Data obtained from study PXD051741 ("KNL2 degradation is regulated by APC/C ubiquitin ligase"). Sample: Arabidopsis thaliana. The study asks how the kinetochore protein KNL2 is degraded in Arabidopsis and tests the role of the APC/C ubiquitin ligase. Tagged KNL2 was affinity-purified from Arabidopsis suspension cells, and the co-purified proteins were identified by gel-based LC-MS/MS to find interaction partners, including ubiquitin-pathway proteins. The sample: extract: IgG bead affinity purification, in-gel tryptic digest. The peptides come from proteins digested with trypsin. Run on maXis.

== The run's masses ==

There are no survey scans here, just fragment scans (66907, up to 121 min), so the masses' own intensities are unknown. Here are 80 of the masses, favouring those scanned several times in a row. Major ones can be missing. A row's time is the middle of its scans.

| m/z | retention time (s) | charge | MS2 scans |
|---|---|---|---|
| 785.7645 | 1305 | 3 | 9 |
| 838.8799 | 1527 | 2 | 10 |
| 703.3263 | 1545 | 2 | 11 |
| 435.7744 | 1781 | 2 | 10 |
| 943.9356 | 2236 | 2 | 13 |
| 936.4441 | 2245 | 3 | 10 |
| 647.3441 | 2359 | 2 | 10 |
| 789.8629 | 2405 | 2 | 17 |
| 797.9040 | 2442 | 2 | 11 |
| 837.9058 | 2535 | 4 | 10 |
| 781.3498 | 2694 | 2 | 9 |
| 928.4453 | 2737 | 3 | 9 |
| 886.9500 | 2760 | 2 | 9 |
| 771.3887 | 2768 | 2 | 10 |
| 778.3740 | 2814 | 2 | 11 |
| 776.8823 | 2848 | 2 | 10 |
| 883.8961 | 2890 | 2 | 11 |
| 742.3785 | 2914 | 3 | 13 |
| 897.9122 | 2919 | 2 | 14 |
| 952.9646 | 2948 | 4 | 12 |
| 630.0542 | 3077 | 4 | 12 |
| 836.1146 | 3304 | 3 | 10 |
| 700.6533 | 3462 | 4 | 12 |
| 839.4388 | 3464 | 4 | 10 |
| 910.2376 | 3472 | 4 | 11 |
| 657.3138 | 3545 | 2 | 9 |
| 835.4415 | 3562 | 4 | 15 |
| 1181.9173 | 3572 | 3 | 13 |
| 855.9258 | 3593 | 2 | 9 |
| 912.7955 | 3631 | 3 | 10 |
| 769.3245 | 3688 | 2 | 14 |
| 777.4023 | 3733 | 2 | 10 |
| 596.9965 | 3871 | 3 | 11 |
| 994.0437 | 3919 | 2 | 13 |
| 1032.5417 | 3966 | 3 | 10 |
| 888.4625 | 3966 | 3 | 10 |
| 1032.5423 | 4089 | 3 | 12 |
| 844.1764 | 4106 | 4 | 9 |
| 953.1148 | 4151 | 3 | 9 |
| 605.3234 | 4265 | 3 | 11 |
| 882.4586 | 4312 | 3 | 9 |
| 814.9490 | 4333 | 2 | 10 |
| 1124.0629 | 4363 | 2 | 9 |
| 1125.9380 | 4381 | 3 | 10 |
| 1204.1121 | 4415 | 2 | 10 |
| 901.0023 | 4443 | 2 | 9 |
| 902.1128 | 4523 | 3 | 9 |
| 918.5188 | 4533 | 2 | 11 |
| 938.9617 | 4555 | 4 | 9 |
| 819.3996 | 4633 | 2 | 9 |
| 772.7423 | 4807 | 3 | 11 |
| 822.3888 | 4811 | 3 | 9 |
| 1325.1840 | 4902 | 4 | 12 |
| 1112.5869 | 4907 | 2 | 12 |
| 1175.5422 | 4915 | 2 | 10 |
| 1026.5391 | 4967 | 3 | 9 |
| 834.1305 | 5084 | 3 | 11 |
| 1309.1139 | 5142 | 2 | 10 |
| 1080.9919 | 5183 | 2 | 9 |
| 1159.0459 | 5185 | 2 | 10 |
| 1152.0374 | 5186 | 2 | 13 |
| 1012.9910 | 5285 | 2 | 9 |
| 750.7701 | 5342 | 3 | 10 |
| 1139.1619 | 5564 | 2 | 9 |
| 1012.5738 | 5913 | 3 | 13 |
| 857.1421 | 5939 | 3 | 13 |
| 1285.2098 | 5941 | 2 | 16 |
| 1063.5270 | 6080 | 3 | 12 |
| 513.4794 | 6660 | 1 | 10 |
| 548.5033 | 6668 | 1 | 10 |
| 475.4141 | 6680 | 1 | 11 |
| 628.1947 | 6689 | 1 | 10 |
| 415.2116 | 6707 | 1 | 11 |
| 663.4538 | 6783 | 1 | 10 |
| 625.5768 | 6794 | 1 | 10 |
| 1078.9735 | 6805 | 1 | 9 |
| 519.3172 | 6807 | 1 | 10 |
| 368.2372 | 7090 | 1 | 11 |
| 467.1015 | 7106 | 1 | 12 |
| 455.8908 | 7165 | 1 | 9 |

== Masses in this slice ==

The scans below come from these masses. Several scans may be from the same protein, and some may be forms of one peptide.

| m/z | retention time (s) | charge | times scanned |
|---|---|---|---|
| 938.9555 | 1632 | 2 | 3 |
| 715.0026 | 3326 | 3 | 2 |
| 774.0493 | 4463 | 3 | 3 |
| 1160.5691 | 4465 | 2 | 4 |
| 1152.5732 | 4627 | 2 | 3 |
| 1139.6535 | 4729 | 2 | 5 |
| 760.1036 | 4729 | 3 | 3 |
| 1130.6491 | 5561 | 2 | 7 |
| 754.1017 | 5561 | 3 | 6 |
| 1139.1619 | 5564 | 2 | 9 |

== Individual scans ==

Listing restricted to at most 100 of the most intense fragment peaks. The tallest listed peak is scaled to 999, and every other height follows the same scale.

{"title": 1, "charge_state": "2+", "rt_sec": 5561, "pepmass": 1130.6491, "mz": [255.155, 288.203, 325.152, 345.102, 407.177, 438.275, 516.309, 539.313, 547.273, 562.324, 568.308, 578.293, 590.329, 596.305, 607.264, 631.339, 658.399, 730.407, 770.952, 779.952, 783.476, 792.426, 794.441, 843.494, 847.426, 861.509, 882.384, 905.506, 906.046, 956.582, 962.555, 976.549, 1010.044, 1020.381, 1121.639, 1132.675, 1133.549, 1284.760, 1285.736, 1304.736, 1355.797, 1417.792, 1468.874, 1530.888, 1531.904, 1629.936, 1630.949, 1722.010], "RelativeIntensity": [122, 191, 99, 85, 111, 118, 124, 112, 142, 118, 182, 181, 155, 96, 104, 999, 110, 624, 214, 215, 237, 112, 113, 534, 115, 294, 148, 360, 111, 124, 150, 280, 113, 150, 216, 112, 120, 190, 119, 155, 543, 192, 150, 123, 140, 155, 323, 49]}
Matched peaks:
  288.203 y2 +IR
  516.309 y4 +EV
  631.339 y5 +D
  730.407 y6 +V
  843.494 y7 +L
  956.582 y8 +L
  1284.760 y11 +SQL
  1355.797 y12 +A
  1468.874 y13 +I
  1722.010 y16 +GPV
  861.509 y16++
  596.305 b6
  792.426 b8 +PV
  905.506 b9 +I
  976.549 b10 +A
  1304.736 b13 +SQL
  1417.792 b14 +L
  1530.888 b15 +L
  1629.936 b16 +V
  578.293 b6-H2O
  568.308 a6
  1121.639 precursor-H2O++
  1531.904 b15 13C
Peptide matches:
  (pyro)-QLINSGPVIASQLLLVDEVIR (confident, 99%)
Protein: T-complex protein 1 subunit zeta 1 (CCT6A, Q9M888) (or a close relative)

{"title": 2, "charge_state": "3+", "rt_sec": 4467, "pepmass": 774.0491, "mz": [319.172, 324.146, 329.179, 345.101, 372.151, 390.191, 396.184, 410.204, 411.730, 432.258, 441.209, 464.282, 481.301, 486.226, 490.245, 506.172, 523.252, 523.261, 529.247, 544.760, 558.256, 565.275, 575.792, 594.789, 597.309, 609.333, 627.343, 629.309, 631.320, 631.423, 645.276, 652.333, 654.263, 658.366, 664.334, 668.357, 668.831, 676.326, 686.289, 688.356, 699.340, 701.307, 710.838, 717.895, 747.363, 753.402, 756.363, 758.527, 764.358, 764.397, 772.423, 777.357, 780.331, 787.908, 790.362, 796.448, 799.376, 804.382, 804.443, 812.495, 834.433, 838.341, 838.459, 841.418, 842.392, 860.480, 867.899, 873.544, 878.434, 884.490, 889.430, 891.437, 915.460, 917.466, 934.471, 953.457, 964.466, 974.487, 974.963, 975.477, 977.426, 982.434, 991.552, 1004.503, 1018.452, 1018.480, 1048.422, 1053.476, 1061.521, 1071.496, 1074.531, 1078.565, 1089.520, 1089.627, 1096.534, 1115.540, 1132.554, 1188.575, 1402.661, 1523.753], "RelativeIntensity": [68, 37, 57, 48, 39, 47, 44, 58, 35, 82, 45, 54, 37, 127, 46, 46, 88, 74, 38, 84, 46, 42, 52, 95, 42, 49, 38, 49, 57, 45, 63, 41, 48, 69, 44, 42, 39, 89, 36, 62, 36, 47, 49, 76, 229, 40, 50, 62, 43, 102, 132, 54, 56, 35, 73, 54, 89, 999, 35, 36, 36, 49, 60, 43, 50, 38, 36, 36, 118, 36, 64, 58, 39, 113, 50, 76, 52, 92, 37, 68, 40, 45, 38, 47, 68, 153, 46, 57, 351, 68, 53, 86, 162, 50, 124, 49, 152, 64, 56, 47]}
Matched peaks:
  319.172 y3 +GSR
  432.258 y4 +L
  676.326 y6 +ED
  747.363 y7 +A
  804.382 y8 +G
  917.466 y9 +L
  974.487 y10 +G
  1061.521 y11 +S
  1132.554 y12 +A
  889.430 b8
  1018.480 b9 +E
  1089.520 b10 +A
  1188.575 b11 +V
  1115.540 y12-NH3
  558.256 b5-H2O
  1071.496 b10-H2O
  329.179 int(AVAS)
Peptide matches:
  LDLSM(ox)LEAEAVASGLGAEDLGSR (confident, 99%)
Protein: SART-1 family protein DOT2 (DOT2, Q9LFE0)

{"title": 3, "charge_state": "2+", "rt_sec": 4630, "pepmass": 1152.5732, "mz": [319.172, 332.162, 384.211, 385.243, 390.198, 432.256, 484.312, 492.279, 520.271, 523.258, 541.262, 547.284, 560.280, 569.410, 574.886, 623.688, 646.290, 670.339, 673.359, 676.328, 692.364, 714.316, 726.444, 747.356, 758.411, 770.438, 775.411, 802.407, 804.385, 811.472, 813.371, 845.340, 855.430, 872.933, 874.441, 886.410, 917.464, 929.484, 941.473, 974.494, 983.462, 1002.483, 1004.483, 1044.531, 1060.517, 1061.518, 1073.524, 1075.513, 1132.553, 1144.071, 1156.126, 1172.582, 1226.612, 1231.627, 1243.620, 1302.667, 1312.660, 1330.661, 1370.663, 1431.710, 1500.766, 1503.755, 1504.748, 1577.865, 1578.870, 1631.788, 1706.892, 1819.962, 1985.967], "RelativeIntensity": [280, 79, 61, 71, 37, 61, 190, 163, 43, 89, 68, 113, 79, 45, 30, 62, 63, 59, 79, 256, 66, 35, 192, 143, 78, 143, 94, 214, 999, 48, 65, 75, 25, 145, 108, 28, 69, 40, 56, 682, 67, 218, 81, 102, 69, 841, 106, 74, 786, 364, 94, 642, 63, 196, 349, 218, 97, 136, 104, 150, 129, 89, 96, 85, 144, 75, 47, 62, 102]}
Against scan 2, the neutral mass is about 15.99 Da lighter. The peaks in common include that scan's y4, y6, y7, y8, y9, y10, y11 and y12. Moved by the same mass: that scan's b9 to 1002.483, b10 to 1073.524, b11 to 1172.582.
Matched peaks:
  319.172 y3 +GSR
  432.256 y4 +L
  547.284 y5 +D
  676.328 y6 +E
  747.356 y7 +A
  804.385 y8 +G
  917.464 y9 +L
  974.494 y10 +G
  1061.518 y11 +S
  1132.553 y12 +A
  1231.627 y13 +V
  1302.667 y14 +A
  1431.710 y15 +E
  1631.788 y17 +EA
  872.933 y18++ +L
  560.280 b5
  673.359 b6 +L
  802.407 b7 +E
  1002.483 b9 +AE
  1073.524 b10 +A
  1172.582 b11 +V
  1243.620 b12 +A
  1330.661 b13 +S
  1500.766 b15 +GL
  1985.967 b20
  855.430 b8-H2O
  1312.660 b13-H2O
  1144.071 precursor-NH3++
  332.162 int(LSM)
Peptide matches:
  LDLSMLEAEAVASGLGAEDLGSR (confident, 99%)
Protein: SART-1 family protein DOT2 (DOT2, Q9LFE0)

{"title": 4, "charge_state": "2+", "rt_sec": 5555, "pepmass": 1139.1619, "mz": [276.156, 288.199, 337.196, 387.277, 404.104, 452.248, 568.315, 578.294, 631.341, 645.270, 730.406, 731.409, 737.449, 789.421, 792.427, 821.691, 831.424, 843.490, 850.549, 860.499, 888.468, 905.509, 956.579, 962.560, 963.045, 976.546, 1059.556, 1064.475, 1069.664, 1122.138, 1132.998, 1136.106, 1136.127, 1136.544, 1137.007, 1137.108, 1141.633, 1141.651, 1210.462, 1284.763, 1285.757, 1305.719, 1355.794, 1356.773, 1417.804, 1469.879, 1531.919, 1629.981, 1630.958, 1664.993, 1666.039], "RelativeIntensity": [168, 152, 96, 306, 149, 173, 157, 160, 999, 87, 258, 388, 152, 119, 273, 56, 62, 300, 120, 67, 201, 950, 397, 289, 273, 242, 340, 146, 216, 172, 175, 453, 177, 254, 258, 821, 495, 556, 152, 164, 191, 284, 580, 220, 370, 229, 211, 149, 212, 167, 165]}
Relative to scan 1, this peptide measures about 17.03 Da heavier. Recurring here: scan 1's y2, y5, y6, y7, y8, y11 and y12.
Matched peaks:
  288.199 y2 +IR
  387.277 y3 +V
  631.341 y5 +DE
  730.406 y6 +V
  843.490 y7 +L
  956.579 y8 +L
  1069.664 y9 +L
  1284.763 y11 +SQ
  1355.794 y12 +A
  1664.993 y15 +PVI
  452.248 b4-NH3
  792.427 b8-NH3
  905.509 b9-NH3
  976.546 b10-NH3
  1417.804 b14-NH3
  1629.981 b16-NH3
  1285.757 y11 13C
Peptide matches:
  QLINSGPVIASQLLLVDEVIR (confident, 99%)
Protein: T-complex protein 1 subunit zeta 1 (CCT6A, Q9M888) (or a close relative)

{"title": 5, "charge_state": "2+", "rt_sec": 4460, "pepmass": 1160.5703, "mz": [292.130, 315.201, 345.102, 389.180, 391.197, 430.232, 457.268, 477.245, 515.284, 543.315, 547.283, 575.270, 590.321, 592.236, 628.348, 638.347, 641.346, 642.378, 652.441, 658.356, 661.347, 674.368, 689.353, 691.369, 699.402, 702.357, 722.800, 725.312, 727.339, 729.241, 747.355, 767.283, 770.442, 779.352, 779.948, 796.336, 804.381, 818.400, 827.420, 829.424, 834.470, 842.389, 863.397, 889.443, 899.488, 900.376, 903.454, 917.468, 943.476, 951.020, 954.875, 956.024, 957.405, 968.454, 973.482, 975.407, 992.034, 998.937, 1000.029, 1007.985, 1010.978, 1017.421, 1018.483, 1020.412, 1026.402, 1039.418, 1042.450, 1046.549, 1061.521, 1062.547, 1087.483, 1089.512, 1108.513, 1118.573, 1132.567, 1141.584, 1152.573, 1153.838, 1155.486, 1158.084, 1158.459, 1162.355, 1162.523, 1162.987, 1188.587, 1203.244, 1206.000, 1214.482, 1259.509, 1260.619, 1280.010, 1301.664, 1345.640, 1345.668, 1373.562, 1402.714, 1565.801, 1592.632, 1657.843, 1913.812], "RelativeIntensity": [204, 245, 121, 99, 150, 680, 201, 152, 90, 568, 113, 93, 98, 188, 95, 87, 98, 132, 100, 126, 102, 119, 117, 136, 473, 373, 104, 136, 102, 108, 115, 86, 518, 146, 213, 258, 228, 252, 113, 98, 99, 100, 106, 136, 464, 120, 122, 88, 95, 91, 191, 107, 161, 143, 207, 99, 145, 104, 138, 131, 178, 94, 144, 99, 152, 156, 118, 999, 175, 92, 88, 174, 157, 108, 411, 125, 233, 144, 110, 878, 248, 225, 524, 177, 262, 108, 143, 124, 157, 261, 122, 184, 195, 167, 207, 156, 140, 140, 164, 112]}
The same neutral mass as scan 2, in a different charge state and at about the same time. The peaks in common include that scan's b9, b10, b11, y7, y8, y9, y11 and y12.
Matched peaks:
  547.283 y5
  747.355 y7 +AE
  804.381 y8 +G
  917.468 y9 +L
  1061.521 y11 +SG
  1132.567 y12 +A
  689.353 b6
  818.400 b7 +E
  889.443 b8 +A
  1018.483 b9 +E
  1089.512 b10 +A
  1188.587 b11 +V
Peptide matches:
  LDLSM(ox)LEAEAVASGLGAEDLGSR (fairly confident, 90%)
Protein: SART-1 family protein DOT2 (DOT2, Q9LFE0)

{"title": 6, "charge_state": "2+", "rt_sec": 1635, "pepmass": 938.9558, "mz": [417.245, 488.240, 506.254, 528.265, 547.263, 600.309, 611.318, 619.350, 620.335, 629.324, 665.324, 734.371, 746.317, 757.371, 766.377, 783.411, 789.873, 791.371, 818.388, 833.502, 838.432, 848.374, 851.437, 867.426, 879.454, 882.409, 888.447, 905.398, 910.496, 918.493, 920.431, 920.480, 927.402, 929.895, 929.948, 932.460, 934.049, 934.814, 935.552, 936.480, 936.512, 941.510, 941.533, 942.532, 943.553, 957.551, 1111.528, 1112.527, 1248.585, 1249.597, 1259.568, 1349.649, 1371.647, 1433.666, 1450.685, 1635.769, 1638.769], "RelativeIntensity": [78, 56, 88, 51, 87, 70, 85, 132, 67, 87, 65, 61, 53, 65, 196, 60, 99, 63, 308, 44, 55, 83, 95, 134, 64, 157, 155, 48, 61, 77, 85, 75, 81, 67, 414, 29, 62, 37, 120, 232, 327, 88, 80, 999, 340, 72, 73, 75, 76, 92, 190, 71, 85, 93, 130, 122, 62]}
Matched peaks:
  506.254 y5
  619.350 y6 +L
  734.371 y7 +D
  1111.528 y10 +TFE
  1248.585 y11 +H
  1349.649 y12 +T
  1450.685 y13 +T
  789.873 y14++ +Q
  1635.769 y15 +G
  818.388 y15++
  882.409 y16++ +Q
  629.324 b6
  766.377 b7 +H
  867.426 b8 +T
  1371.647 b12
  488.240 y5-H2O
  547.263 y10-H2O++
  1433.666 y13-NH3
  611.318 b6-H2O
  929.948 precursor-H2O++
  1112.527 y10 13C
  1249.597 y11 13C
Peptide matches:
  IQGQTTHTFEDLNSSAK (confident, 99%)
Protein: SART-1 family protein DOT2 (DOT2, Q9LFE0)

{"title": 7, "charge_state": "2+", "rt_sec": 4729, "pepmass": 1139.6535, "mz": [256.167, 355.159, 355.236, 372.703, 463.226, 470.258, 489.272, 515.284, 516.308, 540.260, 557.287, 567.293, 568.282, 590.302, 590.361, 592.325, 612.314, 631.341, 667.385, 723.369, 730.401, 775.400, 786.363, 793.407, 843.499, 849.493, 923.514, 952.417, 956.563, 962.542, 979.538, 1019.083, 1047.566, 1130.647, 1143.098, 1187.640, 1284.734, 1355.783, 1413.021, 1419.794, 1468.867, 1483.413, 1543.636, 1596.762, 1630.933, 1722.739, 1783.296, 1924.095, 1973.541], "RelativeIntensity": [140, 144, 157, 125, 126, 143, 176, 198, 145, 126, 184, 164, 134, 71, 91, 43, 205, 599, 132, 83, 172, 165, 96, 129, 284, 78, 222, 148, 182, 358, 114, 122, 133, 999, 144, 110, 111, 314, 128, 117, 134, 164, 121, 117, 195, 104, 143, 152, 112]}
Against scan 4, this peptide measures about 0.98 Da heavier. The peaks in common include that scan's y5, y6, y7, y8 and y12.
Matched peaks:
  516.308 y4
  631.341 y5 +D
  730.401 y6 +V
  843.499 y7 +L
  956.563 y8 +L
  1284.734 y11 +SQL
  1355.783 y12 +A
  1468.867 y13 +I
  1924.095 y18
  962.542 y18++
  1019.083 y19++ +I
  355.236 b3 +QLI
  470.258 b4 +N(deam)
  557.287 b5 +S
  923.514 b9
  590.361 y10-H2O++
  540.260 b5-NH3
  793.407 b8-NH3
  1630.933 b16-NH3
  1130.647 precursor-H2O++
Peptide matches:
  QLIN(deam)SGPVIASQLLLVDEVIR (confident, 98%)
Protein: T-complex protein 1 subunit zeta 1 (CCT6A, Q9M888) (or a close relative)

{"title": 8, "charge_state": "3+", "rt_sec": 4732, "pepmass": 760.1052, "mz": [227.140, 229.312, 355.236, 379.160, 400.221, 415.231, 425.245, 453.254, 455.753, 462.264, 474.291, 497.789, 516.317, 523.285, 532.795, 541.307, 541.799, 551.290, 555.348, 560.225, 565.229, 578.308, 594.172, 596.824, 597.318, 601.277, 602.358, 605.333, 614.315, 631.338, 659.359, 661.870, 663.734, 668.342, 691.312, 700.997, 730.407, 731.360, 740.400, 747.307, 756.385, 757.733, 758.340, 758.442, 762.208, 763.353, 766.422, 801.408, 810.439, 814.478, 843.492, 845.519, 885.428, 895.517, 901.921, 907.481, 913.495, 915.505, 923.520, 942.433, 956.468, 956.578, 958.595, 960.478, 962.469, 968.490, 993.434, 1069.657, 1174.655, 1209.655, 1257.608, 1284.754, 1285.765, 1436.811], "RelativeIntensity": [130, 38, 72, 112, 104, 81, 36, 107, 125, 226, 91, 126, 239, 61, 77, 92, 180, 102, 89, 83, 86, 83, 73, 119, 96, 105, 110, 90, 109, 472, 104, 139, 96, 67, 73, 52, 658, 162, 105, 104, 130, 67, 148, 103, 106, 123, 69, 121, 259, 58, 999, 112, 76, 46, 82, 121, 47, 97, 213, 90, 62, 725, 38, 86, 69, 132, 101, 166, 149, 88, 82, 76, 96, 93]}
Same neutral mass as scan 7, in a different charge state and at about the same time. Recurring here: scan 7's b3, b9, y4, y5, y6, y7, y8 and y11.
Matched peaks:
  516.317 y4
  631.338 y5 +D
  730.407 y6 +V
  843.492 y7 +L
  956.578 y8 +L
  1069.657 y9 +L
  1284.754 y11 +SQ
  355.236 b3 +QLI
  614.315 b6 +N(deam)SG
  810.439 b8 +PV
  923.520 b9 +I
  1209.655 b12 +ASQ
  400.221 int(IASQ)
  1285.765 y11 13C
Peptide matches:
  QLIN(deam)SGPVIASQLLLVDEVIR (leaning, 80%)
  Q(deam)LINSGPVIASQLLLVDEVIR (doubtful, 10%)
The fragments leave the site open.
Protein: T-complex protein 1 subunit zeta 1 (CCT6A, Q9M888) (or a close relative)

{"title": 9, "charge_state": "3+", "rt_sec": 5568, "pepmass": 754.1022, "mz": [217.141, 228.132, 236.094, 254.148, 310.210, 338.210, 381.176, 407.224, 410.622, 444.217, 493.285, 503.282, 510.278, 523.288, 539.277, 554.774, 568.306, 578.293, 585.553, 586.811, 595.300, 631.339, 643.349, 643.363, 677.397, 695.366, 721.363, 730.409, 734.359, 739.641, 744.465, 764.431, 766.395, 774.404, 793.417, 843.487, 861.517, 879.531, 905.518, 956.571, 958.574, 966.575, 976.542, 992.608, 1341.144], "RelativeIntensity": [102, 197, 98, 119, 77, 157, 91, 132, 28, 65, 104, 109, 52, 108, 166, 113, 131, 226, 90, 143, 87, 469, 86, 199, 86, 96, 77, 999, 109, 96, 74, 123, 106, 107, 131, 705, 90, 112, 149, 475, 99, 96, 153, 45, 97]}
The same neutral mass as scan 1, at another charge and at about the same time. Recurring here: that scan's b9, b10, y5, y6, y7, y8 and y16++.
Matched peaks:
  631.339 y5
  730.409 y6 +V
  843.487 y7 +L
  956.571 y8 +L
  861.517 y16++
  338.210 b3 +(pyro)-QLI
  539.277 b5 +NS
  905.518 b9
  976.542 b10 +A
  578.293 b6-H2O
  774.404 b8-H2O
  310.210 a3
  228.132 int(IN)
  254.148 int(GPV)
Peptide matches:
  (pyro)-QLINSGPVIASQLLLVDEVIR (fairly confident, 90%)
Protein: T-complex protein 1 subunit zeta 1 (CCT6A, Q9M888) (or a close relative)

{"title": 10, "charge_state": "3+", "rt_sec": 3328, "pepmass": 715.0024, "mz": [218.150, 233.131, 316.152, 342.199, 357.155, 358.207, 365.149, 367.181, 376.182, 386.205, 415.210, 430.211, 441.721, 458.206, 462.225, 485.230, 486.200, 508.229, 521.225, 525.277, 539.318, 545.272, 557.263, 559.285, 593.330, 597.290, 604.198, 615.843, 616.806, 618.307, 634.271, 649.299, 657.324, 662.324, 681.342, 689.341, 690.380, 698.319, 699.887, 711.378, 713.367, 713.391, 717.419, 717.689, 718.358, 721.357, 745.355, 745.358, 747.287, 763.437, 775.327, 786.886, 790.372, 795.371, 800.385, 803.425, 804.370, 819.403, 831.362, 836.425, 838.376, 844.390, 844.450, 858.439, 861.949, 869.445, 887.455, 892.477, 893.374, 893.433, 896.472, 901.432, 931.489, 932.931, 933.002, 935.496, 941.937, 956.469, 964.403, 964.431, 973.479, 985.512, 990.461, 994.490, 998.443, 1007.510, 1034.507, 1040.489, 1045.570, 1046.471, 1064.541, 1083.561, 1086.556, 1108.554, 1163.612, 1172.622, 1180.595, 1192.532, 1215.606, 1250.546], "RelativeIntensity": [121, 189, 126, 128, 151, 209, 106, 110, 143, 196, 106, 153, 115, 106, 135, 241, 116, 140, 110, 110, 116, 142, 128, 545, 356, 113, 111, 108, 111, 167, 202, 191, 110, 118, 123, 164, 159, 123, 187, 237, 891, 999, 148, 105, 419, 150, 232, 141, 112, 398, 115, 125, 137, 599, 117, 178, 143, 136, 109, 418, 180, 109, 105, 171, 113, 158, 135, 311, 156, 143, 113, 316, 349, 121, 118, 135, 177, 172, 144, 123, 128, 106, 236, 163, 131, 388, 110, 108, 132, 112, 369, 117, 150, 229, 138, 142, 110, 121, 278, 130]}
Matched peaks:
  218.150 y2 +AK
  593.330 y5 +FLD
  763.437 y7 +GI
  892.477 y8 +E
  1007.510 y9 +D
  1108.554 y10 +T
  941.937 y17++
  649.299 b5
  893.374 b7 +DE
  964.403 b8 +A
  316.152 y3-NH3
  616.806 y12-H2O++
  681.342 y13-H2O++
  932.931 y17-H2O++
  233.131 a2
Peptide matches:
  M(ox)LPQYDEAATDEGIFLDAK (confident, 99%)
Protein: SART-1 family protein DOT2 (DOT2, Q9LFE0)

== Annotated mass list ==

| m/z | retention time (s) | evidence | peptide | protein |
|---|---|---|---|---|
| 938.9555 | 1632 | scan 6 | IQGQTTHTFEDLNSSAK | DOT2 |
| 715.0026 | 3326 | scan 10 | M(ox)LPQYDEAATDEGIFLDAK | DOT2 |
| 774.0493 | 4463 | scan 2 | LDLSM(ox)LEAEAVASGLGAEDLGSR | DOT2 |
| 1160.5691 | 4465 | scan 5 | LDLSM(ox)LEAEAVASGLGAEDLGSR | DOT2 |
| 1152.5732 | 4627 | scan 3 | LDLSMLEAEAVASGLGAEDLGSR | DOT2 |
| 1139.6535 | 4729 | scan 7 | QLIN(deam)SGPVIASQLLLVDEVIR | CCT6A (or a close relative) |
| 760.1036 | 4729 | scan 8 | QLIN(deam)SGPVIASQLLLVDEVIR (site uncertain) | CCT6A (or a close relative) |
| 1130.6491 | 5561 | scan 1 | (pyro)-QLINSGPVIASQLLLVDEVIR | CCT6A (or a close relative) |
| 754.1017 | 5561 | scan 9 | (pyro)-QLINSGPVIASQLLLVDEVIR | CCT6A (or a close relative) |
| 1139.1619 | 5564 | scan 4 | QLINSGPVIASQLLLVDEVIR | CCT6A (or a close relative) |

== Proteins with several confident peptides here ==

- Scans 2, 3, 5, 6 and 10: 3 peptides of SART-1 family protein DOT2 (DOT2, Q9LFE0). These scans cover residues 326-344, 362-378 and 407-429 of its 820 residues.